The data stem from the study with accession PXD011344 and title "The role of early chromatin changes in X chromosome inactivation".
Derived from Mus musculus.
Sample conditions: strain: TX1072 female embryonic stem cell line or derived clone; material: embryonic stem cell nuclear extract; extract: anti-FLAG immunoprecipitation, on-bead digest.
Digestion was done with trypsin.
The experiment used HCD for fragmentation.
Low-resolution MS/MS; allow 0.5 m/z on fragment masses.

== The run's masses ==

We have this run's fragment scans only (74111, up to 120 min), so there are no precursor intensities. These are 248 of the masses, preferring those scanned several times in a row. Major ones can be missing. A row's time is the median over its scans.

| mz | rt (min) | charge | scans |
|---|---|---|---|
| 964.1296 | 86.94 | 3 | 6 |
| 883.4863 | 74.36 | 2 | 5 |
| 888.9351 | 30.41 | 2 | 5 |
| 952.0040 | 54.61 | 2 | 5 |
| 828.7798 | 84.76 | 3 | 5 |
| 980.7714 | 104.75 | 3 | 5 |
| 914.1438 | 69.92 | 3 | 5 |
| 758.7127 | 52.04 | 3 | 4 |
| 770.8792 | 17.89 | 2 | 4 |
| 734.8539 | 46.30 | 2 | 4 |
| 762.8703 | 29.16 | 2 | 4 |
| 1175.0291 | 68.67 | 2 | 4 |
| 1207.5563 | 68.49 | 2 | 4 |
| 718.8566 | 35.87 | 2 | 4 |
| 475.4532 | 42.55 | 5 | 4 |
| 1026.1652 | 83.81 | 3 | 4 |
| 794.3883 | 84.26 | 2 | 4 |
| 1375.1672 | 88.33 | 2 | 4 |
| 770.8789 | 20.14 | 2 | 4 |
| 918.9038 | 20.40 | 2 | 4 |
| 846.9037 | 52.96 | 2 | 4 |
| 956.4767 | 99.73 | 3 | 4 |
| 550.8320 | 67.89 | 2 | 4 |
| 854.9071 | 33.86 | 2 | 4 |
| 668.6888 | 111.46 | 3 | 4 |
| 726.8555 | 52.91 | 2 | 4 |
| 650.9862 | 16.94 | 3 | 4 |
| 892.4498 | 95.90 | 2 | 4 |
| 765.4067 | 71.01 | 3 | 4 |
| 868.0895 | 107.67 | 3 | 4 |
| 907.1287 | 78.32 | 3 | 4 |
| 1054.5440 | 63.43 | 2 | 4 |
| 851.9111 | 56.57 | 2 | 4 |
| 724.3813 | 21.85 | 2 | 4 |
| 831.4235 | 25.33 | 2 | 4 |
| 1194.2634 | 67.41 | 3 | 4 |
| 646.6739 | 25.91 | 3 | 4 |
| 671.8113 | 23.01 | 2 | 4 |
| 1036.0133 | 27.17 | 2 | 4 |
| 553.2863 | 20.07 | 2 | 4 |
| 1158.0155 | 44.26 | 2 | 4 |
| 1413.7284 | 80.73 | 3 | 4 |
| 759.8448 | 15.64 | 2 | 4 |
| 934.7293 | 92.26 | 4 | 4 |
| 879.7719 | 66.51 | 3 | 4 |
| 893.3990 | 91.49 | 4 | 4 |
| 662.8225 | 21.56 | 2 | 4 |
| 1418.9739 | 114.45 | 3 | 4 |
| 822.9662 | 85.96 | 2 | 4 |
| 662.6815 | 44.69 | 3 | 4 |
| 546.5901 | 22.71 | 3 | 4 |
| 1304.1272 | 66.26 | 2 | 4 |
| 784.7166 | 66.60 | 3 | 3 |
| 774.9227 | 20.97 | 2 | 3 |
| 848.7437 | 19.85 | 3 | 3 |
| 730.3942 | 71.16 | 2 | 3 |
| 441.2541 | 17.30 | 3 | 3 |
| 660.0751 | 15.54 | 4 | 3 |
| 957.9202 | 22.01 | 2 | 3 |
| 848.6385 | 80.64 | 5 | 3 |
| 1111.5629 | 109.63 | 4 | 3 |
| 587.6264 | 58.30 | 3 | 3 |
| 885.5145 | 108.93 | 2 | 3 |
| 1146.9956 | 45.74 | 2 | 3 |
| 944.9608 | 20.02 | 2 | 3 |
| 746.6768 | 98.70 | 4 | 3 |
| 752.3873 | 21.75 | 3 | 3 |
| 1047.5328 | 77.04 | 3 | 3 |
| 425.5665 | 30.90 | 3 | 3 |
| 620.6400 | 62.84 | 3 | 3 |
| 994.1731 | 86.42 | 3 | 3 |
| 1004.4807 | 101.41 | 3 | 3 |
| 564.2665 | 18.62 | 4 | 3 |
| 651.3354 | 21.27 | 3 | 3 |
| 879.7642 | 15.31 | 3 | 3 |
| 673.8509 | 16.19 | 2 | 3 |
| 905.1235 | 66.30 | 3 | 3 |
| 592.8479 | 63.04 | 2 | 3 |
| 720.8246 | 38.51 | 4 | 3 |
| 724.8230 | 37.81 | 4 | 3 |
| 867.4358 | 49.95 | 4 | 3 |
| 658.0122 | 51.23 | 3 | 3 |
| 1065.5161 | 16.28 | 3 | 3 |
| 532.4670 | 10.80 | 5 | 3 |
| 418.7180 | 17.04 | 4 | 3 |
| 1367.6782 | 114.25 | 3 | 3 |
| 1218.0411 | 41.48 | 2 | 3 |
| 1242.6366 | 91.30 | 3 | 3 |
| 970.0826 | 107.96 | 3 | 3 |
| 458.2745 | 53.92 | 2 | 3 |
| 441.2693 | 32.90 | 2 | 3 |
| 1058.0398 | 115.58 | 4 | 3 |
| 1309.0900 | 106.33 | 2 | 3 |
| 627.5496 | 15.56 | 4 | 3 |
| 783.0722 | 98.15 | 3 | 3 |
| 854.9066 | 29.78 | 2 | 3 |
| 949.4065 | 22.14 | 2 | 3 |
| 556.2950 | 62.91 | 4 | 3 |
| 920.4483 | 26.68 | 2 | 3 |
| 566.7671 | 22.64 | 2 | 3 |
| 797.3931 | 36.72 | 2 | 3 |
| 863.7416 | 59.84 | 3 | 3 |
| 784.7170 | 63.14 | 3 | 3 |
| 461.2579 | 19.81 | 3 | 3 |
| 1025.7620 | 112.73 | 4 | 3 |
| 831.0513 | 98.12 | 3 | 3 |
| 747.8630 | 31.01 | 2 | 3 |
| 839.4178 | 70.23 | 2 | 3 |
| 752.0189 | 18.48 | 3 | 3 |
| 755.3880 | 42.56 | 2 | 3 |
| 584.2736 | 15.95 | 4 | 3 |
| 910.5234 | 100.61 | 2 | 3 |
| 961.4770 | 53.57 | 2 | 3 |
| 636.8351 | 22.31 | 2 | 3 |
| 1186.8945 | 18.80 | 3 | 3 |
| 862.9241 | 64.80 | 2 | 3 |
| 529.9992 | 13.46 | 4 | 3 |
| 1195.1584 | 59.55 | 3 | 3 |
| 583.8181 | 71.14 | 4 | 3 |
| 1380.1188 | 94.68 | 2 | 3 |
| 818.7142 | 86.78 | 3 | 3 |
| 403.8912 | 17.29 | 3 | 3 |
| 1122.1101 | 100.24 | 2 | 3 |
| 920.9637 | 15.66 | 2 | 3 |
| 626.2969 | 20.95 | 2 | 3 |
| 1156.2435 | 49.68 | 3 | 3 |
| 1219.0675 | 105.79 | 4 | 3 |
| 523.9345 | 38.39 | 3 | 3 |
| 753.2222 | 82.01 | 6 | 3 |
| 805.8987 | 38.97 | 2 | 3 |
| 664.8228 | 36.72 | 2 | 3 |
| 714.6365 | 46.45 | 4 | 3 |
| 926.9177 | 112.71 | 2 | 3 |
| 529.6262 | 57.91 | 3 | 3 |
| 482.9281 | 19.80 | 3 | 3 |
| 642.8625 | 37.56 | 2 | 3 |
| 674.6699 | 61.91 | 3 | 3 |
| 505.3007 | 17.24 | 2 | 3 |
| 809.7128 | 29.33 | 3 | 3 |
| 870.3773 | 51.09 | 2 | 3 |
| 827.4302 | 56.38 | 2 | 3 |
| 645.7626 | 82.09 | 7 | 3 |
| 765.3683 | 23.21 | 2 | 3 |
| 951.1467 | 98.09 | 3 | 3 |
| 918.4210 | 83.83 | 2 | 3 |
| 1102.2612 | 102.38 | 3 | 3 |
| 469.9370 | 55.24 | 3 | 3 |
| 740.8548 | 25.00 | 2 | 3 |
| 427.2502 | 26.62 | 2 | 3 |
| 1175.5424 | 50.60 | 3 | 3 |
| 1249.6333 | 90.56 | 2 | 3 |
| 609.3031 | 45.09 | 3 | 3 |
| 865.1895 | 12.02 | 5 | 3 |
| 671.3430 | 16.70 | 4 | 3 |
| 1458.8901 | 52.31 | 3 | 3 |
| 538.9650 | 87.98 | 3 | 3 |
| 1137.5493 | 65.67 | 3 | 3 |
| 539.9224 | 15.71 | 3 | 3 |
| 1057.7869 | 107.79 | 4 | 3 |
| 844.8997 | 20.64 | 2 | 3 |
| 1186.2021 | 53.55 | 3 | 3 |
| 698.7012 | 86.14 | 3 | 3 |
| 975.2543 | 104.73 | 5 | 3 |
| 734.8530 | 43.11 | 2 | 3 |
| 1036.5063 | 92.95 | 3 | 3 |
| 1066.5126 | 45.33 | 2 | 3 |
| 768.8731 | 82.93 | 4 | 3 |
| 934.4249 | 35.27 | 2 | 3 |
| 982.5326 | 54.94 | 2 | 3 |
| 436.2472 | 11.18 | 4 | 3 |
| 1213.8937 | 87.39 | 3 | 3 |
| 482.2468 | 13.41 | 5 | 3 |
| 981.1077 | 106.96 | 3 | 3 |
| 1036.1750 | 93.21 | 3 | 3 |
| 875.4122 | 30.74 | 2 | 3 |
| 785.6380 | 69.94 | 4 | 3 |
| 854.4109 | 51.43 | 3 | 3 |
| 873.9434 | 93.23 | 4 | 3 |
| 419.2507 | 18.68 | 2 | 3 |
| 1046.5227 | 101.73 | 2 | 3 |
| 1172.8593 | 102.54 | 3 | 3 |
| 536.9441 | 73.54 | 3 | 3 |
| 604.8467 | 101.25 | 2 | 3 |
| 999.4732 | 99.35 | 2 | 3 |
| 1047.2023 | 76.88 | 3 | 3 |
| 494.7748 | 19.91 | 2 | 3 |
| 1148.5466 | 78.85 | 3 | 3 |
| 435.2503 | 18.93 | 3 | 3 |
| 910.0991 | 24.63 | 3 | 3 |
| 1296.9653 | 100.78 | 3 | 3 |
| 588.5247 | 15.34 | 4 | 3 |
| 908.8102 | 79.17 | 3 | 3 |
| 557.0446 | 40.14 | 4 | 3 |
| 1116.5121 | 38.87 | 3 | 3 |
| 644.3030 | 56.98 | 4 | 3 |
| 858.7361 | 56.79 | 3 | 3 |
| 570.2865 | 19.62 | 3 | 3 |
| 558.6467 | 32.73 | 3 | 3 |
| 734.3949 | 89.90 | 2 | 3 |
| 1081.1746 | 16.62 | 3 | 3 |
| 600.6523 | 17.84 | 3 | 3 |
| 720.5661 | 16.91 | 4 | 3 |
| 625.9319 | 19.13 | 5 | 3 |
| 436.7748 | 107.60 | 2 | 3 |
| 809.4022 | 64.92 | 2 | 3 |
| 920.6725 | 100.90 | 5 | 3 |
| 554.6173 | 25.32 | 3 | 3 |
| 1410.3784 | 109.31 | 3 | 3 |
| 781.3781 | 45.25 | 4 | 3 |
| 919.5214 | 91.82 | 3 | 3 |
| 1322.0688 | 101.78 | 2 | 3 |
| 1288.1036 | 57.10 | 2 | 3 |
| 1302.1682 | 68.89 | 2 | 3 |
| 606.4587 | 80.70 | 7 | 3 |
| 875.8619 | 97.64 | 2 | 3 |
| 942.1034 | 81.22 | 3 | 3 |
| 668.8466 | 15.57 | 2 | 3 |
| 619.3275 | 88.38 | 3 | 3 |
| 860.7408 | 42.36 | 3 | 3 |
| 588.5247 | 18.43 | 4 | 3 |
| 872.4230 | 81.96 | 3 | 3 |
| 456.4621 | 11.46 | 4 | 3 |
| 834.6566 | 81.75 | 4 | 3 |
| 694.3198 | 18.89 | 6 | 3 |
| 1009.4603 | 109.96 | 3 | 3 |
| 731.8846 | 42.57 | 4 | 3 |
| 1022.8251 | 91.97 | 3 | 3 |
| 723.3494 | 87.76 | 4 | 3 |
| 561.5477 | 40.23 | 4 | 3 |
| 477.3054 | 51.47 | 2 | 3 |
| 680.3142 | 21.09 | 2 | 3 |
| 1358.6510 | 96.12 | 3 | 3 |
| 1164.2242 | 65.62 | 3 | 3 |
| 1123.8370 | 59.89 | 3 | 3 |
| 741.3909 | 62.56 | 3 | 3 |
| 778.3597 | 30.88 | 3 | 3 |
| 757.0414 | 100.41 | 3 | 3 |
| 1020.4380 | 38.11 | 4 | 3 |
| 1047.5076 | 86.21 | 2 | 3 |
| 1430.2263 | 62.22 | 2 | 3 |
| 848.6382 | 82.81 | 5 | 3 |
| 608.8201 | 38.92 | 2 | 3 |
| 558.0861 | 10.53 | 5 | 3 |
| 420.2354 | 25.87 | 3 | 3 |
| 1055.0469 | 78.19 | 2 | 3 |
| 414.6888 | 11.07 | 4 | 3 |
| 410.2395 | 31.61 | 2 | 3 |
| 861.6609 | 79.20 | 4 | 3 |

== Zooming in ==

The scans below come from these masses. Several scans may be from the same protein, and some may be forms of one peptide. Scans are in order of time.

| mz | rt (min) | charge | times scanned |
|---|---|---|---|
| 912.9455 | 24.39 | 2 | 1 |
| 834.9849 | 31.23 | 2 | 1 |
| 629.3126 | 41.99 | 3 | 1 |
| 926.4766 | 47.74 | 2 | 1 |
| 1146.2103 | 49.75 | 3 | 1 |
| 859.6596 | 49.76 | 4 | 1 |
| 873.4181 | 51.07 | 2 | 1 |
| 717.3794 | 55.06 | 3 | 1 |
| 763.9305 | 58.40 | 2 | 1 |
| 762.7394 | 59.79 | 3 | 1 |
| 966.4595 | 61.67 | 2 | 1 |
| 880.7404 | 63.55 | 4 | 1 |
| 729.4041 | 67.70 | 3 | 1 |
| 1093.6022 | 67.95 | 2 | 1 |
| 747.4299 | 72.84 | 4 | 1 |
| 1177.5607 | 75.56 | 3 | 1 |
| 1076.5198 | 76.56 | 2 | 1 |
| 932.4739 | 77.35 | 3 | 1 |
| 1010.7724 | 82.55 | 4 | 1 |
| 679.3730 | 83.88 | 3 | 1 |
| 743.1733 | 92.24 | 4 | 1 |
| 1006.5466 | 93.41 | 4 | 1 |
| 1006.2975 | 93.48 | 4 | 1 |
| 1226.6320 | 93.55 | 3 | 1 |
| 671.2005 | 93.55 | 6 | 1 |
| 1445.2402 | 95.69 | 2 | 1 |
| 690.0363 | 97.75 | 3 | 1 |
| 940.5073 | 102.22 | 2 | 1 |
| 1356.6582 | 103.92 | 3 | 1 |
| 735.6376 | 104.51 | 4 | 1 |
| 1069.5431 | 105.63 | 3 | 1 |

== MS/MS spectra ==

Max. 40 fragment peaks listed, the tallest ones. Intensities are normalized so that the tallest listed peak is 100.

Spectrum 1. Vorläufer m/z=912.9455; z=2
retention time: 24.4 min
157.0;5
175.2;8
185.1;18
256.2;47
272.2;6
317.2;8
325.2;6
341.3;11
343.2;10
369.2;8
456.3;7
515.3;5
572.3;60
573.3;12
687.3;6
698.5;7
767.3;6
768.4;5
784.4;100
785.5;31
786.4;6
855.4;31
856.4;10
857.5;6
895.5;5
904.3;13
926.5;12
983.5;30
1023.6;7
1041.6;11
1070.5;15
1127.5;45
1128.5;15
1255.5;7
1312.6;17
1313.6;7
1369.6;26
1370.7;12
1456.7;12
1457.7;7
Labelled peaks: 175.2 [y1 +R], 515.3 [y4 +PNE], 572.3 [y5 +G], 687.3 [y6 +D], 784.4 [y7 +P], 855.4 [y8 +A], 926.5 [y9 +A], 983.5 [y10 +G], 1070.5 [y11 +S], 1127.5 [y12 +G], 1255.5 [y13 +Q], 1312.6 [y14 +G], 1369.6 [y15 +G], 1456.7 [y16 +S], 185.1 [b2 +LA], 256.2 [b3 +A], 369.2 [b4 +L], 456.3 [b5 +S], 698.5 [b8 +GGQ], 1041.6 [b13], 767.3 [y7-NH3], 1023.6 [b13-H2O], 341.3 [a4], 904.3 [parent-H2O++], 573.3 [y5 M+1], 785.5 [y7 M+1], 1128.5 [y12 M+1], 1313.6 [y14 M+1], 1370.7 [y15 M+1], 1457.7 [y16 M+1]
Leading candidate: LAALSGGQGSGAAPDGPNER - almost certain
Source protein: Taperin (Tprn, A2AI08)

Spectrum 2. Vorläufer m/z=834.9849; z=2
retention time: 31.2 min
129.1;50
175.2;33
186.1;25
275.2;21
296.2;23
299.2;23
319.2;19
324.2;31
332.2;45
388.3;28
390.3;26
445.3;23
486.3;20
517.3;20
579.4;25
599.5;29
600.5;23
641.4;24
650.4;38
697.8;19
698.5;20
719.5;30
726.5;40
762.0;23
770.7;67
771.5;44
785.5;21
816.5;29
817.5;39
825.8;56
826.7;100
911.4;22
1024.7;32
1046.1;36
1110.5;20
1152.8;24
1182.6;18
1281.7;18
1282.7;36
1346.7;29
Labelled peaks: 275.2 [y3 +GAK], 388.3 [y4 +L], 517.3 [y5 +E], 726.5 [b6], 911.4 [b8 +GQ], 1024.7 [b9 +L], 1152.8 [b10 +K], 1281.7 [b11 +E], 641.4 [b11++], 762.0 [b14++ +LGA], 579.4 [b5-H2O], 129.1 [a1], 825.8 [parent-H2O++]
Leading candidate: RVVELEGQLKELGAK - almost certain
Source protein: Uveal autoantigen with coiled-coil domains and ankyrin repeats (Uaca, Q8CGB3)

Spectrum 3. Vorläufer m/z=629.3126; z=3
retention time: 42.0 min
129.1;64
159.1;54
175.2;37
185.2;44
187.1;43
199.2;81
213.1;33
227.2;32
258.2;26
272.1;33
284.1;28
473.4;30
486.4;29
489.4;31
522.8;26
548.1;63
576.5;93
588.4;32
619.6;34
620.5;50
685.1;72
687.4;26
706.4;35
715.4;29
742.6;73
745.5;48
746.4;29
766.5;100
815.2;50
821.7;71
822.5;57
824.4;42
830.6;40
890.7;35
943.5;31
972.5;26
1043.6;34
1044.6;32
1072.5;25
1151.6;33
Labelled peaks: 175.2 [y1 +R], 473.4 [y4 +LQG], 588.4 [y5 +D], 687.4 [y6 +V], 824.4 [y7 +H], 1151.6 [y10 +PTE], 576.5 [y10++], 685.1 [y12++ +NC], 766.5 [y13++ +Y], 830.6 [y14++ +Q], 227.2 [b2 +LL], 522.8 [b9-H2O++], 199.2 [a2]
Leading candidate: LLQYNCPTEHVDLQGR - almost certain
Source protein: Uveal autoantigen with coiled-coil domains and ankyrin repeats (Uaca, Q8CGB3)

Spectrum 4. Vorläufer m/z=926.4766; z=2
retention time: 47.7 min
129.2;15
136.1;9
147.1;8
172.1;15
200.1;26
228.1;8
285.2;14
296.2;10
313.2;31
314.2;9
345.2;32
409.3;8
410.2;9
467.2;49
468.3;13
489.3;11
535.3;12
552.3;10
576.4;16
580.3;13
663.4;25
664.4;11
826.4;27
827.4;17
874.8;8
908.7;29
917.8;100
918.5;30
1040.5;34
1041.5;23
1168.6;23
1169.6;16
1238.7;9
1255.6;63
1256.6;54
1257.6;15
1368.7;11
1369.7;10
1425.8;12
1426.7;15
Labelled peaks: 147.1 [y1 +K], 345.2 [y3 +PT], 489.3 [y5 +GS], 576.4 [y6 +S], 663.4 [y7 +S], 826.4 [y8 +Y], 1040.5 [y10 +LT], 1168.6 [y11 +Q], 1255.6 [y12 +S], 1368.7 [y13 +L], 1425.8 [y14 +G], 200.1 [b2 +QA], 313.2 [b3 +L], 129.2 [y1-H2O], 1238.7 [y12-NH3], 296.2 [b3-NH3], 409.3 [b4-H2O], 410.2 [b4-NH3], 467.2 [b5-NH3], 580.3 [b6-NH3], 172.1 [a2], 285.2 [a3], 917.8 [parent-H2O++], 136.1 [imm Y], 468.3 [b5-NH3 M+1], 664.4 [y7 M+1], 827.4 [y8 M+1], 1041.5 [y10 M+1], 1169.6 [y11 M+1], 1256.6 [y12 M+1], 1369.7 [y13 M+1]
Leading candidate: QALNGLSQLTYSSGSPTK - almost certain
Source protein: Uveal autoantigen with coiled-coil domains and ankyrin repeats (Uaca, Q8CGB3)

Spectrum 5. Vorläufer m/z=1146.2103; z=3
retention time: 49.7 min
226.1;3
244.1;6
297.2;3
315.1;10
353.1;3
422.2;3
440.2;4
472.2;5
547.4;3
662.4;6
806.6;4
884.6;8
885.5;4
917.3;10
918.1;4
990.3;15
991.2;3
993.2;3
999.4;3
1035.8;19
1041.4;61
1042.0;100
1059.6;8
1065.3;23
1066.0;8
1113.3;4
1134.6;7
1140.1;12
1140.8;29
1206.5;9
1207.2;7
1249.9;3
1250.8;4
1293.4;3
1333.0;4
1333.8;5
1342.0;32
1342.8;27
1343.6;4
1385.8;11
Labelled peaks: 547.4 [y4], 662.4 [y5 +D], 1249.9 [y22++], 1293.4 [y23++ +S], 1342.0 [y24++ +P], 990.3 [y27+++ +PTS], 1041.4 [y29+++ +PG], 1065.3 [y30+++ +A], 244.1 [b2 +QD], 315.1 [b3 +A], 226.1 [b2-H2O], 297.2 [b3-H2O], 1206.5 [b13-NH3 or y21++], 1140.1 [parent-H2O+++]
Leading candidate: QDAPGPTSPSSPTAVASTQSAEWNKYDDRLMK with an M+1 precursor - about even / QDAPGPTSPSSPTAVASTQSAEWN(+0.98)KYDDRLMK - less likely / QDAPGPTSPSSPTAVASTQ(+0.98)SAEWNKYDDRLMK - less likely
Source protein: Uveal autoantigen with coiled-coil domains and ankyrin repeats (Uaca, Q8CGB3)

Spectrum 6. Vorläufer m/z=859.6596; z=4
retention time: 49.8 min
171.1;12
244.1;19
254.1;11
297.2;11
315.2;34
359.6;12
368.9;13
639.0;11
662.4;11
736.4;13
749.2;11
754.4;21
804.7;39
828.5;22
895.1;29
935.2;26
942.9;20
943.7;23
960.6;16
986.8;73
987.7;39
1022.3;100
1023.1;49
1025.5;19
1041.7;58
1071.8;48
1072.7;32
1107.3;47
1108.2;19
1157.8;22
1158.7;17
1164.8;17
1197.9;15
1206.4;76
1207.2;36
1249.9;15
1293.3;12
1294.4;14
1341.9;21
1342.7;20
Labelled peaks: 662.4 [y5], 828.5 [y13++], 942.9 [y15++ +TQ], 986.8 [y16++ +S], 1022.3 [y17++ +A], 1071.8 [y18++ +V], 1107.3 [y19++ +A], 1157.8 [y20++ +T], 1206.4 [y21++ +P], 804.7 [y21+++], 1249.9 [y22++ +S], 1293.3 [y23++ +S], 1341.9 [y24++ +P], 895.1 [y24+++], 1041.7 [y29+++], 244.1 [b2 +QD], 315.2 [b3 +A], 754.4 [b8], 1025.5 [b11 +PSS], 1294.4 [b14 +PTA], 297.2 [b3-H2O], 736.4 [b8-H2O]
Leading candidate: QDAPGPTSPSSPTAVASTQSAEWNKYDDRLMK - highly likely
Source protein: Uveal autoantigen with coiled-coil domains and ankyrin repeats (Uaca, Q8CGB3)

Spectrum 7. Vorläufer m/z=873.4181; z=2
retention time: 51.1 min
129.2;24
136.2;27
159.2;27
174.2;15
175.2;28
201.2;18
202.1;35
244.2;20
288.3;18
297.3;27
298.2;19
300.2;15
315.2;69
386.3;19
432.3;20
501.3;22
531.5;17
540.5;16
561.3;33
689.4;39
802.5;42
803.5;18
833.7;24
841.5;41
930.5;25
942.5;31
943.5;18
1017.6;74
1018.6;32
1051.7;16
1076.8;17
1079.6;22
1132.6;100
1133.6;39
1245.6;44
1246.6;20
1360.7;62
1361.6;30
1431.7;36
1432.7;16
Labelled peaks: 175.2 [y1 +R], 432.3 [y3 +QE], 561.3 [y4 +E], 689.4 [y5 +Q], 802.5 [y6 +L], 930.5 [y7 +Q], 1017.6 [y8 +S], 1132.6 [y9 +D], 1245.6 [y10 +L], 1360.7 [y11 +D], 1431.7 [y12 +A], 202.1 [b2 +NS], 315.2 [b3 +L], 386.3 [b4 +A], 501.3 [b5 +D], 297.3 [b3-H2O], 174.2 [a2], 803.5 [y6 M+1], 1018.6 [y8 M+1], 1133.6 [y9 M+1], 1246.6 [y10 M+1], 1361.6 [y11 M+1], 1432.7 [y12 M+1]
Leading candidate: NSLADLDSQLQEQER - almost certain
Source protein: Isoform 2 of Pleckstrin homology domain-containing family A member 7 (Plekha7, Q3UIL6-2) (or a close relative)

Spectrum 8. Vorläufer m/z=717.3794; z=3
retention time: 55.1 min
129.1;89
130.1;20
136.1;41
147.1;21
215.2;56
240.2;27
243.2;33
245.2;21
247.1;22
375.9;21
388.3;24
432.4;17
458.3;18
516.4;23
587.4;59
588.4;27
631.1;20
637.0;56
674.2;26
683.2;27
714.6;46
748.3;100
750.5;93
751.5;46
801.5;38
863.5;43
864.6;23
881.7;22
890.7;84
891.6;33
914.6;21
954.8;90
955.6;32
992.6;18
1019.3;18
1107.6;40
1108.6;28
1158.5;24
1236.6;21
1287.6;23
Labelled peaks: 147.1 [y1 +K], 388.3 [y3 +KL], 516.4 [y4 +Q], 587.4 [y5 +A], 750.5 [y6 +Y], 375.9 [y6++], 863.5 [y7 +L], 432.4 [y7++], 992.6 [y8 +E], 1107.6 [y9 +D], 1236.6 [y10 +E], 890.7 [y15++], 954.8 [y16++ +K], 637.0 [y16+++], 1019.3 [y17++ +E], 243.2 [b2 +LE], 458.3 [b4 +KS], 801.5 [b7 +IDD], 914.6 [b8 +L], 1158.5 [b10 +ED], 1287.6 [b11 +E], 129.1 [y1-H2O], 215.2 [a2], 881.7 [y15-H2O++ or b15++], 136.1 [imm Y], 588.4 [y5 M+1], 751.5 [y6 M+1], 864.6 [y7 M+1], 1108.6 [y9 M+1]
Leading candidate: LEKSIDDLEDELYAQKLK - almost certain
Source protein: Tropomyosin alpha-1 chain (Tpm1, P58771)

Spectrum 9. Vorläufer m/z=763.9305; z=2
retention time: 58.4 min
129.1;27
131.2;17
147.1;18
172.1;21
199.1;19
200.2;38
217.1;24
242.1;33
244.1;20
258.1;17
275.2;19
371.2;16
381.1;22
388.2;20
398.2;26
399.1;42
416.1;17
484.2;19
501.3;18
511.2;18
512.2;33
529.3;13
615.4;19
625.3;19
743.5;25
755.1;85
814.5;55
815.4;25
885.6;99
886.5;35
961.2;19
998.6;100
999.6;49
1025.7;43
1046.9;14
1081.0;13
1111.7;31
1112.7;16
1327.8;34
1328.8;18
Labelled peaks: 147.1 [y1 +K], 275.2 [y2 +Q], 388.2 [y3 +L], 501.3 [y4 +L], 615.4 [y5 +N], 743.5 [y6 +Q], 814.5 [y7 +A], 885.6 [y8 +A], 998.6 [y9 +L], 1111.7 [y10 +I], 1327.8 [y12 +SE], 200.2 [b2 +QA], 416.1 [b4 +SE], 529.3 [b5 +I], 129.1 [y1-H2O], 258.1 [y2-NH3], 371.2 [y3-NH3], 484.2 [y4-NH3], 398.2 [b4-H2O], 399.1 [b4-NH3], 511.2 [b5-H2O], 512.2 [b5-NH3], 625.3 [b6-NH3], 172.1 [a2], 755.1 [parent-H2O++], 815.4 [y7 M+1], 886.5 [y8 M+1], 999.6 [y9 M+1], 1112.7 [y10 M+1], 1328.8 [y12 M+1]
Leading candidate: QASEILAAQNLLQK - almost certain
Source protein: Uveal autoantigen with coiled-coil domains and ankyrin repeats (Uaca, Q8CGB3)

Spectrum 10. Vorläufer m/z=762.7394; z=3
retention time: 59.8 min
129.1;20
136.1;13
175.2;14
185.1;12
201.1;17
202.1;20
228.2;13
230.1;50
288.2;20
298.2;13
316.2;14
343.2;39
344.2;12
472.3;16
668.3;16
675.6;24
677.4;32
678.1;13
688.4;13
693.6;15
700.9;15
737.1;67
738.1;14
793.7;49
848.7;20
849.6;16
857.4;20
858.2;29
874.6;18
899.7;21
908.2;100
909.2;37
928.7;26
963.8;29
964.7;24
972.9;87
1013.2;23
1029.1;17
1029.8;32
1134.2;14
Labelled peaks: 688.4 [y6], 693.6 [y12++], 737.1 [y13++ +S], 793.7 [y14++ +I], 857.4 [y15++ +Q], 908.2 [y16++ +T], 972.9 [y17++ +E], 1029.1 [y18++ +L], 230.1 [b2 +ND], 343.2 [b3 +L], 472.3 [b4 +E], 129.1 [y1-H2O], 848.7 [y15-H2O++], 963.8 [y17-H2O++], 202.1 [a2]
Leading candidate: NDLETQISNLNDKLASLNRK - highly likely
Source protein: Uveal autoantigen with coiled-coil domains and ankyrin repeats (Uaca, Q8CGB3)

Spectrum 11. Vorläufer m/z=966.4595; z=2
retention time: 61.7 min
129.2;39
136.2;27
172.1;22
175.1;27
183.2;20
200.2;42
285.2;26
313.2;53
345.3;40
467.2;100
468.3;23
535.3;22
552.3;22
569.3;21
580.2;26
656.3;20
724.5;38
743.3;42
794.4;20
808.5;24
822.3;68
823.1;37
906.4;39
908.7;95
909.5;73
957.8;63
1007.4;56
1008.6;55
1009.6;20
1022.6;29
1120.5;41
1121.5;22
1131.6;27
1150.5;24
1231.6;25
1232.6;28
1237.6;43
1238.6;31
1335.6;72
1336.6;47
Relative to scan 4, the neutral mass is about 79.97 Da heavier. Recurring here: scan 4's b2, b3 and y3. Moved by the same mass: scan 4's y6 to 656.3, y7 to 743.3, y8 to 906.4, y10 to 1120.5, y12 to 1335.6.
Labelled peaks: 345.3 [y3 +PTK], 656.3 [y6 +SGS(+79.97)], 743.3 [y7 +S], 906.4 [y8 +Y], 1007.4 [y9 +T], 1120.5 [y10 +L], 1335.6 [y12 +SQ], 200.2 [b2 +QA], 313.2 [b3 +L], 129.2 [y1-H2O], 808.5 [y8-H3PO4], 1022.6 [y10-H3PO4], 1150.5 [y11-H3PO4], 1231.6 [y11-NH3], 1237.6 [y12-H3PO4], 183.2 [b2-NH3], 467.2 [b5-NH3], 580.2 [b6-NH3], 794.4 [b8-H2O], 172.1 [a2], 285.2 [a3], 569.3 [y5 or a6], 957.8 [parent-H2O++], 136.2 [imm Y], 468.3 [b5-NH3 M+1], 1121.5 [y10 M+1], 1238.6 [y12-H3PO4 M+1], 1336.6 [y12 M+1]
Leading candidate: QALNGLSQLTYSSGS(+79.97)PTK - highly likely
Source protein: Uveal autoantigen with coiled-coil domains and ankyrin repeats (Uaca, Q8CGB3)

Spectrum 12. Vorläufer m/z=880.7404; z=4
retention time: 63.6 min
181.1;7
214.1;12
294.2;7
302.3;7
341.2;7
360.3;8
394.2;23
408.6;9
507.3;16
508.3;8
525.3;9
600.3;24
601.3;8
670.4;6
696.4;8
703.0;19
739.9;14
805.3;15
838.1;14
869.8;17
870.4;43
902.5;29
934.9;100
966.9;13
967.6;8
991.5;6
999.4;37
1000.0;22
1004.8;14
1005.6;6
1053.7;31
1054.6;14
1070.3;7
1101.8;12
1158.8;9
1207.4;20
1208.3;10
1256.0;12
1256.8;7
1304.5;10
Labelled peaks: 600.3 [y5], 1004.8 [y18++], 670.4 [y18+++], 703.0 [y19+++ +P], 1158.8 [y21++ +PL], 1207.4 [y22++ +P], 1256.0 [y23++ +P], 1304.5 [y24++ +P], 869.8 [y24+++], 902.5 [y25+++ +P], 934.9 [y26+++ +P], 966.9 [y27+++ +P], 999.4 [y28+++ +P], 214.1 [b2 +VN], 525.3 [b5 +PTI], 360.3 [b7++ +PP], 294.2 [b3-NH3], 394.2 [b4-H2O], 507.3 [b5-H2O], 805.3 [b16++ or y22+++], 1053.7 [y9 or y19++], 601.3 [y5 M+1]
Leading candidate: VNPTIPPPPPPPPLPPPQHITGPKPLQDPEVQK - almost certain
Source protein: a variant or close relative of Rho guanine nucleotide exchange factor 11 (Arhgef11, Q68FM7)

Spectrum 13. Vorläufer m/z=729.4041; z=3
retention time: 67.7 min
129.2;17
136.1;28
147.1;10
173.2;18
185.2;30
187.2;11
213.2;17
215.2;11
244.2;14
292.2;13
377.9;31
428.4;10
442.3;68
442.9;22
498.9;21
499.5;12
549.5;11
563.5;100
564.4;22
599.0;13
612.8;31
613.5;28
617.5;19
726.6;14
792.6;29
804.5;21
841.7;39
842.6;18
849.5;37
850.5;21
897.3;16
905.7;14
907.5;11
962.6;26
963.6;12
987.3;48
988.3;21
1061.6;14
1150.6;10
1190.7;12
Labelled peaks: 147.1 [y1 +K], 792.6 [y7], 849.5 [y8 +G], 962.6 [y9 +I], 1061.6 [y10 +V], 1190.7 [y11 +E], 617.5 [b5], 377.9 [b6++ +H], 498.9 [b8++ +EI], 563.5 [b9++ +E], 612.8 [b10++ +V], 292.2 [a2], 129.2 [a1 or y1-H2O], 442.3 [b7++ or y4-NH3], 726.6 [b13++ or a6], 136.1 [imm Y], 850.5 [y8 M+1], 963.6 [y9 M+1]
Leading candidate: RYPTVHEIEVIGGYLALQK - almost certain
Source protein: Taperin (Tprn, A2AI08)

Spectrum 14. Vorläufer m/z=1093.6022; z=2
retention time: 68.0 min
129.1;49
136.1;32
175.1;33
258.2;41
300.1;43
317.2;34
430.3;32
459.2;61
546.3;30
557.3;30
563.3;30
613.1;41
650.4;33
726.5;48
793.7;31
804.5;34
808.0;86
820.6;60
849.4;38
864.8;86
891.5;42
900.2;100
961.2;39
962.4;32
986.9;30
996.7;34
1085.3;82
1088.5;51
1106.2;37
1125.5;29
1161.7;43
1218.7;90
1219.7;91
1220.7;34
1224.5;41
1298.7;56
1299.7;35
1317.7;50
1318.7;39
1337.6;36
Labelled peaks: 459.2 [y4], 849.4 [y8], 996.7 [b8], 1125.5 [b9 +E], 563.3 [b9++], 1224.5 [b10 +V], 1337.6 [b11 +I], 808.0 [b14++ +GGY], 129.1 [a1], 136.1 [imm Y]
Leading candidate: RYPTVHEIEVIGGYLALQK - highly likely
Source protein: Taperin (Tprn, A2AI08)

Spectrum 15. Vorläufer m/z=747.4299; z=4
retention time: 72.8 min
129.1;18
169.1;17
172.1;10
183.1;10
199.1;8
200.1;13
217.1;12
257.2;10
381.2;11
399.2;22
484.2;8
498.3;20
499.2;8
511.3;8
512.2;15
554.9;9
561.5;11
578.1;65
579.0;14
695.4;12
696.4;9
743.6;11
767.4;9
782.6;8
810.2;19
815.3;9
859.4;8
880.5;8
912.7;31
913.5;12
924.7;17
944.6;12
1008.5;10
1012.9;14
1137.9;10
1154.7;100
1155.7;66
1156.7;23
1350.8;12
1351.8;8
Labelled peaks: 944.6 [y8], 1154.7 [y10 +PL], 578.1 [y10++], 1350.8 [y12 +PV], 924.7 [y16++], 1137.9 [y20++], 782.6 [y21+++ +A], 200.1 [b2 +QA], 129.1 [y1-H2O], 257.2 [y2-H2O], 183.1 [b2-NH3], 399.2 [b4-NH3], 511.3 [b5-H2O], 512.2 [b5-NH3], 695.4 [b7-H2O], 767.4 [b8-NH3], 1008.5 [b10-H2O], 810.2 [b15-H2O++], 172.1 [a2], 1155.7 [y10 M+1], 1351.8 [y12 M+1]
Leading candidate: QASEILAAQNLLQKQPVPLEQVEALKK - highly likely
Source protein: Uveal autoantigen with coiled-coil domains and ankyrin repeats (Uaca, Q8CGB3)

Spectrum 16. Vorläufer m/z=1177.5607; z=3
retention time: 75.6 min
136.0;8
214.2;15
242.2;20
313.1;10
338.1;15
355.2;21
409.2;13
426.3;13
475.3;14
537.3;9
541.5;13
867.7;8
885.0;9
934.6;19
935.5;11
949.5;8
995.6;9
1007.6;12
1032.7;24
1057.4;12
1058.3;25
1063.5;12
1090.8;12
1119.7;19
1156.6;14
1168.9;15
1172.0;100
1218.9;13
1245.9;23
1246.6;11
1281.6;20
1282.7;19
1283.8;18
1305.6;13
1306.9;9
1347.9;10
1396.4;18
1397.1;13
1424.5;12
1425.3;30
Labelled peaks: 475.3 [y4], 541.5 [y10++], 1281.6 [y12 +PC], 1032.7 [y19++], 1218.9 [y22++ +EED], 1347.9 [y24++ +EQ], 1396.4 [y25++ +P], 242.2 [b2 +QL], 355.2 [b3 +L], 426.3 [b4 +A], 136.0 [y2-H2O++], 1063.5 [y10-H2O], 338.1 [b3-NH3], 409.2 [b4-NH3], 537.3 [b5-NH3], 949.5 [b9-NH3], 214.2 [a2], 1282.7 [y12 M+1]
Leading candidate: QLLAQEGPEQEEDAEELRALPCPPPSLDGENR - highly likely
Source protein: Rho guanine nucleotide exchange factor 11 (Arhgef11, Q68FM7)

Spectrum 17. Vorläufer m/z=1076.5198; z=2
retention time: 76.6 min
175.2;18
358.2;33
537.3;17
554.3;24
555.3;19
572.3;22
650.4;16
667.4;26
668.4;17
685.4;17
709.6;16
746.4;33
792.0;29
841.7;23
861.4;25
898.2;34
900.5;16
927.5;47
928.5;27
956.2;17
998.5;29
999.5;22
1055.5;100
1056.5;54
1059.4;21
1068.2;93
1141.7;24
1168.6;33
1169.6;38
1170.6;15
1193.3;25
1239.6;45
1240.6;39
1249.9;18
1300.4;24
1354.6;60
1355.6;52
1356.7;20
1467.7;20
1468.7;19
Labelled peaks: 175.2 [y1 +R], 746.4 [y6], 861.4 [y7 +D], 998.5 [y8 +H], 1055.5 [y9 +G], 1168.6 [y10 +L], 1239.6 [y11 +A], 1354.6 [y12 +D], 1467.7 [y13 +L], 841.7 [y15++ +TL], 898.2 [y16++ +L], 358.2 [b4], 685.4 [b7 +LTL], 667.4 [b7-H2O], 554.3 [b6-H2O or y4-H2O], 572.3 [y4 or b6], 999.5 [y8 M+1], 1056.5 [y9 M+1], 1240.6 [y11 M+1], 1355.6 [y12 M+1], 1468.7 [y13 M+1]
Leading candidate: NGADLTLLDALGHDSSYYAR - almost certain
Source protein: Uveal autoantigen with coiled-coil domains and ankyrin repeats (Uaca, Q8CGB3)

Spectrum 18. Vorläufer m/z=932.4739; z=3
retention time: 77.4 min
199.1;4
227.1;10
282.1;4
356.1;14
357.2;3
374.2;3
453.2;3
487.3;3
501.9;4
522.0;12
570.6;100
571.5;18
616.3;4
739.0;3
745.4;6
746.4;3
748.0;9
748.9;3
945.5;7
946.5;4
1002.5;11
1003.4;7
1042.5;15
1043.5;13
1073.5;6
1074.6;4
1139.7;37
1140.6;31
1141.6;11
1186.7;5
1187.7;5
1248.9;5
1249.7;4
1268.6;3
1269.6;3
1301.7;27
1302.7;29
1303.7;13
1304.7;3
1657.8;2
Labelled peaks: 374.2 [y3 +QAR], 487.3 [y4 +L], 616.3 [y5 +E], 745.4 [y6 +E], 945.5 [y8 +SL], 1042.5 [y9 +P], 522.0 [y9++], 1139.7 [y10 +P], 570.6 [y10++], 1268.6 [y11 +E], 748.0 [y13++ +PE], 1248.9 [y21++], 199.1 [b4++], 1073.5 [b9], 1186.7 [b10 +L], 1301.7 [b11 +D], 356.1 [y3-H2O], 739.0 [y13-H2O++], 282.1 [b3-H2O], 357.2 [y3-H2O M+1], 746.4 [y6 M+1], 946.5 [y8 M+1], 1074.6 [b9 M+1], 1140.6 [y10 M+1], 1269.6 [y11 M+1]
Leading candidate: VSIPERYVELDPEEPPSLEELQAR - almost certain
Source protein: Isoform 2 of Pleckstrin homology domain-containing family A member 7 (Plekha7, Q3UIL6-2) (or a close relative)

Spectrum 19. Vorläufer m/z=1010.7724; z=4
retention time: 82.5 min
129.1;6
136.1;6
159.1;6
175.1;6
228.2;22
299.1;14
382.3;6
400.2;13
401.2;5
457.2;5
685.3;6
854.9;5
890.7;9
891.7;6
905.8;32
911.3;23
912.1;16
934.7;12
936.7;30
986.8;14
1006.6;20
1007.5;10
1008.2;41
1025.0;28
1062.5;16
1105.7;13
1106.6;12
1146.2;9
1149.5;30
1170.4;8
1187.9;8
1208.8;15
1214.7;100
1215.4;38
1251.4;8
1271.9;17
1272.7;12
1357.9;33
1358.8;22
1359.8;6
Labelled peaks: 175.1 [y1 +R], 934.7 [y16++], 1187.9 [y20++], 1357.9 [y23++ +PQD], 905.8 [y23+++], 1062.5 [y27+++], 1214.7 [y31+++], 1271.9 [y33+++ +AT], 228.2 [b2 +VQ], 299.1 [b3 +A], 400.2 [b4 +T], 382.3 [b4-H2O], 1006.6 [parent-H2O++++], 136.1 [imm Y]
Leading candidate: VQATPVMELDLEPQDYDLDISRELSKPEKVSIPER - highly likely
Source protein: Isoform 2 of Pleckstrin homology domain-containing family A member 7 (Plekha7, Q3UIL6-2) (or a close relative)

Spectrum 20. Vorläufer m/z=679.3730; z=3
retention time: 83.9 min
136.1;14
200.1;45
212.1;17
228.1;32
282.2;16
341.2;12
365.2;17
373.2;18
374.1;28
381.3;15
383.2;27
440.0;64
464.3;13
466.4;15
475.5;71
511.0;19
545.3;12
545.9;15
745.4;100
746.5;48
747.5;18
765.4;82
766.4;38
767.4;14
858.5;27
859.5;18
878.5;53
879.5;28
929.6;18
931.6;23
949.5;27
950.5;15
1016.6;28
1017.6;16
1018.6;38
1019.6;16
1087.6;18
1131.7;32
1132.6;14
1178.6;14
Labelled peaks: 365.2 [y3 +MSK], 464.3 [y4 +V], 745.4 [y7 +PAL], 858.5 [y8 +L], 929.6 [y9 +A], 1016.6 [y10 +S], 1087.6 [y11 +A], 765.4 [b7], 383.2 [b7++], 878.5 [b8 +L], 440.0 [b8++], 949.5 [b9 +A], 475.5 [b9++], 511.0 [b10++ +A], 1178.6 [b12 +SA], 545.3 [b11-H2O++], 373.2 [b3-H2O or y7++], 374.1 [b3-NH3 or b7-H2O++], 931.6 [b9-H2O or y19-H2O++], 136.1 [imm Y], 746.5 [y7 M+1], 766.4 [b7 M+1], 859.5 [y8 M+1], 879.5 [b8 M+1], 950.5 [b9 M+1], 1017.6 [y10 M+1]
Leading candidate: RYAICSALAASALPALVMSK - almost certain
Source protein: Large ribosomal subunit protein uL4 (Rpl4, Q9D8E6)

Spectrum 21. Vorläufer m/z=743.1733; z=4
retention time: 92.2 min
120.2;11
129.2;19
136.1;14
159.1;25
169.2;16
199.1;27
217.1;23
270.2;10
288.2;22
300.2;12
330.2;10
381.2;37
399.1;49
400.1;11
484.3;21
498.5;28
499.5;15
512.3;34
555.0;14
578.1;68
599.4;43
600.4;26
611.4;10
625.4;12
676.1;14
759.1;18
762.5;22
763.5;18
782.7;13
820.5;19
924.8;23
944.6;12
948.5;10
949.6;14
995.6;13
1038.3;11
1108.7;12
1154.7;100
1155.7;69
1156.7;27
Against scan 15, the neutral mass is about 17.03 Da lighter. Shared peaks include that scan's y8, y10, y10++, y16++ and y21+++.
Labelled peaks: 944.6 [y8], 1154.7 [y10 +PL], 578.1 [y10++], 676.1 [y12++ +PV], 924.8 [y16++], 1038.3 [y18++ +NL], 759.1 [y20+++ +AQ], 782.7 [y21+++ +A], 820.5 [y22+++ +L], 270.2 [b3 +(-17.03)-QAS], 399.1 [b4 +E], 512.3 [b5 +I], 625.4 [b6 +L], 129.2 [y1-H2O], 381.2 [b4-H2O], 484.3 [a5], 400.1 [b4 M+1], 1155.7 [y10 M+1]
Leading candidate: (-17.03)-QASEILAAQNLLQKQPVPLEQVEALKK - highly likely
Source protein: Uveal autoantigen with coiled-coil domains and ankyrin repeats (Uaca, Q8CGB3)

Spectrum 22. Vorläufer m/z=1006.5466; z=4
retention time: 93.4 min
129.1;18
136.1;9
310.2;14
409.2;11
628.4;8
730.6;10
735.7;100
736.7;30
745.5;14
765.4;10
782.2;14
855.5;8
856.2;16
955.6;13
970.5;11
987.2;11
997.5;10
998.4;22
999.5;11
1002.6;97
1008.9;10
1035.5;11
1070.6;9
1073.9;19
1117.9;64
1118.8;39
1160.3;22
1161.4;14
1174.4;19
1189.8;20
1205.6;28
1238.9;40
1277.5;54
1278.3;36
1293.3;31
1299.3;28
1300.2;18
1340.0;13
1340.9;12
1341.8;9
Labelled peaks: 310.2 [y2 +YK], 409.2 [y3 +V], 765.4 [y6 +LQD], 735.7 [y12++], 1117.9 [y19++], 745.5 [y19+++], 1174.4 [y20++ +L], 855.5 [y22+++ +CI], 1340.0 [y23++ +D], 730.6 [b15++], 782.2 [b16++ +C], 1277.5 [b25++], 1205.6 [b34+++], 129.1 [y1-H2O], 136.1 [imm Y]
Leading candidate: KDGSASGTTLLEALDCILPPTRPTDKPLRLPLQDVYK with an M+1 precursor - about even
Source protein: Elongation factor 1-alpha 1 (Eef1a1, P10126), if the peptide is right

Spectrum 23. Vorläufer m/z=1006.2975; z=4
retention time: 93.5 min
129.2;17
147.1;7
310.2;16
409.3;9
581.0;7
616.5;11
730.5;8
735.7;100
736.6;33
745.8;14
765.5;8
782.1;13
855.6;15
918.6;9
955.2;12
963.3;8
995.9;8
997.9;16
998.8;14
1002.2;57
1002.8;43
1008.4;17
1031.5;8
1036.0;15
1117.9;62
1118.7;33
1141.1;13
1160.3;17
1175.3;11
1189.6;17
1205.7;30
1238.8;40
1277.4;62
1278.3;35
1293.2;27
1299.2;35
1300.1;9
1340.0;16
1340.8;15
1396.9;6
Labelled peaks: 147.1 [y1 +K], 310.2 [y2 +Y], 409.3 [y3 +V], 765.5 [y6 +LQD], 735.7 [y12++], 1117.9 [y19++], 745.8 [y19+++], 855.6 [y22+++ +CIL], 1340.0 [y23++ +D], 955.2 [y25+++ +AL], 997.9 [y26+++ +E], 1036.0 [y27+++ +L], 918.6 [b10], 1031.5 [b11 +L], 581.0 [b12++ +E], 616.5 [b13++ +A], 730.5 [b15++ +LD], 782.1 [b16++ +C], 1277.4 [b25++], 1205.7 [b34+++], 1238.8 [b35+++ +V], 129.2 [y1-H2O], 1002.2 [parent-H2O++++]
Leading candidate: KDGSASGTTLLEALDCILPPTRPTDKPLRLPLQDVYK - highly likely
Source protein: Elongation factor 1-alpha 1 (Eef1a1, P10126)

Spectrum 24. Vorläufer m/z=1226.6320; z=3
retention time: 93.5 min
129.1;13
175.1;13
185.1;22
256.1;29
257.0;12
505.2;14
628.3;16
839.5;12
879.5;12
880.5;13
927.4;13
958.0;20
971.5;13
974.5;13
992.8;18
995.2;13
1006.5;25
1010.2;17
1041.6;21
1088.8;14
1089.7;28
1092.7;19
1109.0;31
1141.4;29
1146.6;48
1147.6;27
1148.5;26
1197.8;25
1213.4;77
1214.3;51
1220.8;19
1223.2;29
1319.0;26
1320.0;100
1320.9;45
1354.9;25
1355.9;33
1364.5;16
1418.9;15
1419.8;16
Relative to scan 1, the neutral mass is about 1853.00 Da heavier. The peaks in common include that scan's b2, b3, b13 and y1.
Labelled peaks: 175.1 [y1 +R], 879.5 [y7], 992.8 [y8 +L], 1089.7 [y9 +P], 1146.6 [y10 +G], 1213.4 [y22++], 1319.0 [y24++ +PD], 1354.9 [y25++ +A], 927.4 [y26+++ +A], 1418.9 [y27++ +G], 185.1 [b2 +LA], 256.1 [b3 +A], 1041.6 [b13], 1010.2 [b22++], 974.5 [y8-H2O], 1220.8 [parent-H2O+++], 1147.6 [y10 M+1]
Leading candidate: LAALSGGQGSGAAPDGPNERLVLAESLGPLSQNPFMR - highly likely
Source protein: Taperin (Tprn, A2AI08)

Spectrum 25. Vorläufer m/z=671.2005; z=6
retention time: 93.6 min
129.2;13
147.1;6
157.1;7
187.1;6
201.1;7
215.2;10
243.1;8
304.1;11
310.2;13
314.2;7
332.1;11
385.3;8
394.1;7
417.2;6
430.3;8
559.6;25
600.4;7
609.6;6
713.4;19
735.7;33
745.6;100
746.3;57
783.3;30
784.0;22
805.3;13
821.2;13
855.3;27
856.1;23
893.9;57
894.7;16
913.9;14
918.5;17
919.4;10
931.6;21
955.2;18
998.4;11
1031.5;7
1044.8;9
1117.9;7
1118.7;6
Same neutral mass as scan 23, in a different charge state and at about the same time. The peaks in common include scan 23's b11, y1, y2, y12++, y19++, y19+++, y22+++ and y25+++.
Labelled peaks: 147.1 [y1 +K], 310.2 [y2 +Y], 735.7 [y12++], 713.4 [y18+++], 1117.9 [y19++ +P], 745.6 [y19+++], 783.3 [y20+++ +L], 821.2 [y21+++ +I], 855.3 [y22+++ +C], 893.9 [y23+++ +D], 931.6 [y24+++ +L], 955.2 [y25+++ +A], 805.3 [b9], 918.5 [b10 +L], 1031.5 [b11 +L], 129.2 [y1-H2O], 919.4 [b10 M+1]
Leading candidate: KDGSASGTTLLEALDCILPPTRPTDKPLRLPLQDVYK - highly likely
Source protein: Elongation factor 1-alpha 1 (Eef1a1, P10126)

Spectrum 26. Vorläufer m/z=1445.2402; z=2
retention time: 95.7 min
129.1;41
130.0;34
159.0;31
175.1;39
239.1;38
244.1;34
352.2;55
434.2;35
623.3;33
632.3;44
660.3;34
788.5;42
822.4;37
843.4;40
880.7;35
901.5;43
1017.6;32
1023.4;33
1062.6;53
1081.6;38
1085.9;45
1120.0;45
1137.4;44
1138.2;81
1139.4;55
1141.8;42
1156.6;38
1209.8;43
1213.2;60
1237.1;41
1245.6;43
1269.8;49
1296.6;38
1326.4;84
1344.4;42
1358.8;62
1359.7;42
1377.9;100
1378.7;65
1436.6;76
Labelled peaks: 175.1 [y1 +R], 434.2 [y3 +QM], 660.3 [y5 +II], 788.5 [y6 +Q], 901.5 [y7 +L], 1085.9 [y9 +AL], 1156.6 [y10 +A], 1213.2 [y22++], 1269.8 [y23++ +L], 1326.4 [y24++ +L], 239.1 [b2 +TH], 352.2 [b3 +L], 623.3 [b6 +LSA], 822.4 [b8 +AQ], 1245.6 [b12-NH3], 1436.6 [parent-H2O++]
Leading candidate: THLLSAAQGHMDEDVQAALLQIIQMR - highly likely
Source protein: Uveal autoantigen with coiled-coil domains and ankyrin repeats (Uaca, Q8CGB3)

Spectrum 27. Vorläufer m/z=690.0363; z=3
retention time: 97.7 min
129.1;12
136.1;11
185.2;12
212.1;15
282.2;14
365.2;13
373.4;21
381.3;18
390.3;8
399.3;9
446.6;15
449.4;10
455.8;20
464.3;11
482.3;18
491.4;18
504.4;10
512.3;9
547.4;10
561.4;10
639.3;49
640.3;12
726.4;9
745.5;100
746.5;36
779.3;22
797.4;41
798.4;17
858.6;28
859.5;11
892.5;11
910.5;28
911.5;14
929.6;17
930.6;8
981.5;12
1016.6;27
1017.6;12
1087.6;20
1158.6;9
Relative to scan 20, the neutral mass is about 31.99 Da heavier. Shared peaks include scan 20's y3, y4, y7, y8, y9, y10 and y11. Moved by the same mass, divided by the ion's charge: that scan's b7 to 797.4, b7++ to 399.3, b8 to 910.5, b8++ to 455.8, b9 to 981.5.
Labelled peaks: 365.2 [y3 +MSK], 464.3 [y4 +V], 745.5 [y7 +PAL], 373.4 [y7++], 858.6 [y8 +L], 929.6 [y9 +A], 1016.6 [y10 +S], 1087.6 [y11 +A], 1158.6 [y12 +A], 504.4 [b4], 639.3 [b5 +C(+31.99)], 726.4 [b6 +S], 797.4 [b7 +A], 399.3 [b7++], 910.5 [b8 +L], 455.8 [b8++], 981.5 [b9 +A], 491.4 [b9++], 779.3 [b7-H2O], 892.5 [b8-H2O], 561.4 [b11-H2O++], 129.1 [a1 or y1-H2O], 136.1 [imm Y], 640.3 [b5 M+1], 798.4 [b7 M+1], 859.5 [y8 M+1], 911.5 [b8 M+1], 930.6 [y9 M+1], 1017.6 [y10 M+1]
Leading candidate: RYAIC(+31.99)SALAASALPALVMSK - highly likely
Source protein: Large ribosomal subunit protein uL4 (Rpl4, Q9D8E6)

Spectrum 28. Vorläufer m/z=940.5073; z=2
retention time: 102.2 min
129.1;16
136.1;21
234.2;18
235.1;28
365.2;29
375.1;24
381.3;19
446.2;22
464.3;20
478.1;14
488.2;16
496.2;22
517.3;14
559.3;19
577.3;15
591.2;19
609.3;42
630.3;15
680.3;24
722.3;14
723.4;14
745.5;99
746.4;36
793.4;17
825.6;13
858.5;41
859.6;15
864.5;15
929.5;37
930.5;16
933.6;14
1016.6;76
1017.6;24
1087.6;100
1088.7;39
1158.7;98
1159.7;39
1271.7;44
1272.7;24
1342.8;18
Compared with scan 20, this peptide measures about 156.10 Da lighter. Shared peaks include scan 20's y3, y4, y7, y8, y9, y10 and y11. Shifted by that mass: that scan's b7 to 609.3 (b6 here), b8 to 722.3 (b7 here), b9 to 793.4 (b8 here).
Labelled peaks: 234.2 [y2 +SK], 365.2 [y3 +M], 464.3 [y4 +V], 577.3 [y5 +L], 745.5 [y7 +PA], 858.5 [y8 +L], 929.5 [y9 +A], 1016.6 [y10 +S], 1087.6 [y11 +A], 1158.7 [y12 +A], 1271.7 [y13 +L], 1342.8 [y14 +A], 235.1 [b2 +YA], 609.3 [b6], 722.3 [b7 +L], 793.4 [b8 +A], 864.5 [b9 +A], 129.1 [y1-H2O], 446.2 [y4-H2O], 559.3 [y5-H2O], 630.3 [y6-H2O], 591.2 [b6-H2O], 746.4 [y7 M+1], 859.6 [y8 M+1], 930.5 [y9 M+1], 1017.6 [y10 M+1], 1088.7 [y11 M+1], 1159.7 [y12 M+1], 1272.7 [y13 M+1]
Leading candidate: YAICSALAASALPALVMSK - almost certain
Source protein: Large ribosomal subunit protein uL4 (Rpl4, Q9D8E6)

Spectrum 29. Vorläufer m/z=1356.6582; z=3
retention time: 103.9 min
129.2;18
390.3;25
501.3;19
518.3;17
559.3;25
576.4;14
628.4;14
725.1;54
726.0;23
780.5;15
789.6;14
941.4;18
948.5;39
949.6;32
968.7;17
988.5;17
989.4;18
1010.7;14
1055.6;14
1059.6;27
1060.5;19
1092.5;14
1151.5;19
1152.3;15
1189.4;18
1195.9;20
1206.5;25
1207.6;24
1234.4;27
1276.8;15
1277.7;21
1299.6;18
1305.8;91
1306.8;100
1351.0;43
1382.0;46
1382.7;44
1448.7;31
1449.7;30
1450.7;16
Labelled peaks: 390.3 [y3 +GWK], 518.3 [y4 +K], 948.5 [y7 +PWF], 1448.7 [y12], 725.1 [y12++], 789.6 [y13++ +E], 968.7 [y16++ +NML], 1382.0 [y24++], 576.4 [b5], 988.5 [b9], 1059.6 [b10 +A], 1206.5 [b11 +F], 1305.8 [b12 +V], 1189.4 [b22++], 129.2 [y1-H2O], 501.3 [y4-NH3], 559.3 [b5-NH3], 1351.0 [parent-H2O+++], 1060.5 [b10 M+1], 1449.7 [y12 M+1]
Leading candidate: KIGYNPDTVAFVPISGWN(+0.98)GDNMLEPSANMPWFKGWK - about even / KIGYNPDTVAFVPISGWNGDNMLEPSANMPWFKGWK with an M+1 precursor - less likely / KIGYNPDTVAFVPISGWNGDN(+0.98)MLEPSANMPWFKGWK - less likely
Source protein: Elongation factor 1-alpha 1 (Eef1a1, P10126), if the peptide is right

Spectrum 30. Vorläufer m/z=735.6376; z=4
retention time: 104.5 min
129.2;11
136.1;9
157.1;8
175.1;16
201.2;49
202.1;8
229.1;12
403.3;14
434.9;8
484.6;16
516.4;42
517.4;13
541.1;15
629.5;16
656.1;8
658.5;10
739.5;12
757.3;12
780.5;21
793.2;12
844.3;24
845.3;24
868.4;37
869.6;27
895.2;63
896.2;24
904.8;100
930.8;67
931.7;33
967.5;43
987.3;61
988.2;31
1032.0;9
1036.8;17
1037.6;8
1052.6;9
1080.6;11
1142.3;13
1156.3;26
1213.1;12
Labelled peaks: 175.1 [y1 +R], 403.3 [y3 +ID], 516.4 [y4 +L], 629.5 [y5 +L], 780.5 [y13++], 844.3 [y14++ +Q], 895.2 [y15++ +T], 930.8 [y16++ +A], 987.3 [y17++ +L], 1036.8 [y18++ +V], 904.8 [y24+++], 229.1 [b2 +DI], 868.4 [b8], 434.9 [b8++], 967.5 [b9 +V], 484.6 [b9++], 1080.6 [b10 +L], 541.1 [b10++], 1156.3 [b21++], 1213.1 [b22++ +L], 157.1 [y1-H2O], 739.5 [y6-H2O], 201.2 [a2], 658.5 [b6 or y17+++], 1032.0 [b19-NH3++ or b19-H2O++], 517.4 [y4 M+1]
Leading candidate: DIDGRTPLVLATQM(+15.99)CRPT(-18.01)ICQLLIDR - more likely than not
Source protein: Uveal autoantigen with coiled-coil domains and ankyrin repeats (Uaca, Q8CGB3), if the peptide is right

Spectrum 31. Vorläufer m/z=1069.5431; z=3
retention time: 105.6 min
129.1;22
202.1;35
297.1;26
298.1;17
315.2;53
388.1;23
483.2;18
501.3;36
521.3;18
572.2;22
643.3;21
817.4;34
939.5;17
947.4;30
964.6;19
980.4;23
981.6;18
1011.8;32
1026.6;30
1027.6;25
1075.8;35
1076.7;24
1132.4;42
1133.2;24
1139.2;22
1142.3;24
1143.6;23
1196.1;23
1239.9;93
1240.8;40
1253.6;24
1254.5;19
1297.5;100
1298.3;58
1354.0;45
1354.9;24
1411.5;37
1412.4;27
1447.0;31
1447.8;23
Against scan 7, the neutral mass is about 1460.79 Da heavier. Recurring here: that scan's b2, b3 and b5.
Labelled peaks: 521.3 [y5], 939.5 [y9], 1026.6 [y10 +S], 1253.6 [y12 +NI], 947.4 [y17++], 1011.8 [y18++ +E], 1075.8 [y19++ +Q], 1132.4 [y20++ +L], 1196.1 [y21++ +Q], 1239.9 [y22++ +S], 1297.5 [y23++ +D], 1354.0 [y24++ +L], 1411.5 [y25++ +D], 1447.0 [y26++ +A], 202.1 [b2 +NS], 315.2 [b3 +L], 501.3 [b5 +AD], 129.1 [y1-H2O], 297.1 [b3-H2O], 483.2 [b5-H2O], 1254.5 [y12 M+1]
Leading candidate: NSLADLDSQLQEQERIINISYALASEASK - almost certain
Source protein: Isoform 2 of Pleckstrin homology domain-containing family A member 7 (Plekha7, Q3UIL6-2) (or a close relative)

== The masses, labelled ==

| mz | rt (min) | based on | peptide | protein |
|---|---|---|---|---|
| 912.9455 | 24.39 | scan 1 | LAALSGGQGSGAAPDGPNER | Tprn |
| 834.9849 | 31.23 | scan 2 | RVVELEGQLKELGAK | Uaca |
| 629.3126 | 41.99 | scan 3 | LLQYNCPTEHVDLQGR | Uaca |
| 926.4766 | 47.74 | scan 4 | QALNGLSQLTYSSGSPTK | Uaca |
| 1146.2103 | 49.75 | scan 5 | QDAPGPTSPSSPTAVASTQSAEWNKYDDRLMK with an M+1 precursor (modification uncertain) | Uaca |
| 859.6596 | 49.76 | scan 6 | QDAPGPTSPSSPTAVASTQSAEWNKYDDRLMK | Uaca |
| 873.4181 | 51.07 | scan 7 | NSLADLDSQLQEQER | Plekha7 (or a close relative) |
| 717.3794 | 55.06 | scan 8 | LEKSIDDLEDELYAQKLK | Tpm1 |
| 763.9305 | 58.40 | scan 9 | QASEILAAQNLLQK | Uaca |
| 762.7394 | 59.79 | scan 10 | NDLETQISNLNDKLASLNRK | Uaca |
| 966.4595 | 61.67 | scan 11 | QALNGLSQLTYSSGS(+79.97)PTK | Uaca |
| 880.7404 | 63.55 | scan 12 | VNPTIPPPPPPPPLPPPQHITGPKPLQDPEVQK | a variant or close relative of Arhgef11 |
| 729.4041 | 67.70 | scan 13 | RYPTVHEIEVIGGYLALQK | Tprn |
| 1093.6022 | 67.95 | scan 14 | RYPTVHEIEVIGGYLALQK | Tprn |
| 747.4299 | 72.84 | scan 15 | QASEILAAQNLLQKQPVPLEQVEALKK | Uaca |
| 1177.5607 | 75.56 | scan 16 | QLLAQEGPEQEEDAEELRALPCPPPSLDGENR | Arhgef11 |
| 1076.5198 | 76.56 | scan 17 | NGADLTLLDALGHDSSYYAR | Uaca |
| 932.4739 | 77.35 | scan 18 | VSIPERYVELDPEEPPSLEELQAR | Plekha7 (or a close relative) |
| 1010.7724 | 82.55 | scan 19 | VQATPVMELDLEPQDYDLDISRELSKPEKVSIPER | Plekha7 (or a close relative) |
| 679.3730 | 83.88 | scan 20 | RYAICSALAASALPALVMSK | Rpl4 |
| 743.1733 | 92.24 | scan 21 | (-17.03)-QASEILAAQNLLQKQPVPLEQVEALKK | Uaca |
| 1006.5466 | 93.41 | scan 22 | KDGSASGTTLLEALDCILPPTRPTDKPLRLPLQDVYK with an M+1 precursor (only a guess) | Eef1a1, if the peptide is right |
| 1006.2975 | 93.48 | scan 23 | KDGSASGTTLLEALDCILPPTRPTDKPLRLPLQDVYK | Eef1a1 |
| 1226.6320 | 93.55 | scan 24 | LAALSGGQGSGAAPDGPNERLVLAESLGPLSQNPFMR | Tprn |
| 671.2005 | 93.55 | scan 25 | KDGSASGTTLLEALDCILPPTRPTDKPLRLPLQDVYK | Eef1a1 |
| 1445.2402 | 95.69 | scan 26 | THLLSAAQGHMDEDVQAALLQIIQMR | Uaca |
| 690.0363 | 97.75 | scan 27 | RYAIC(+31.99)SALAASALPALVMSK | Rpl4 |
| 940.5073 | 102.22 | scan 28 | YAICSALAASALPALVMSK | Rpl4 |
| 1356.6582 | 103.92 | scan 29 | KIGYNPDTVAFVPISGWN(+0.98)GDNMLEPSANMPWFKGWK (only a guess) | Eef1a1, if the peptide is right |
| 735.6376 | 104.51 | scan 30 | DIDGRTPLVLATQM(+15.99)CRPT(-18.01)ICQLLIDR (uncertain) | Uaca, if the peptide is right |
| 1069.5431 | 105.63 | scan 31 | NSLADLDSQLQEQERIINISYALASEASK | Plekha7 (or a close relative) |

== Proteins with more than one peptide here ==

- Scans 1, 13, 14 and 24: 3 peptides of Taperin (Tprn, A2AI08). These scans cover residues 30-66 and 592-610 of its 749 residues.
- Scans 2, 3, 4, 5, 6, 9, 10, 11, 15, 17, 21 and 26: 9 peptides of Uveal autoantigen with coiled-coil domains and ankyrin repeats (Uaca, Q8CGB3). These scans cover residues 11-42, 122-137, 224-243, 613-627, 1098-1124, 1236-1255, 1328-1345 and 1381-1406 of its 1411 residues. Scan 30 may belong here too.
- Scans 7, 18, 19 and 31: 4 peptides of Isoform 2 of Pleckstrin homology domain-containing family A member 7 (Plekha7, Q3UIL6-2). These scans cover residues 1146-1198 and 1225-1253 of its 1266 residues. Each could also come from a close relative.
- Scans 12 and 16: 2 peptides of Rho guanine nucleotide exchange factor 11 (Arhgef11, Q68FM7) or of its close relatives.
- Scans 20, 27 and 28: 2 peptides of Large ribosomal subunit protein uL4 (Rpl4, Q9D8E6). These scans cover residues 121-140 of its 419 residues.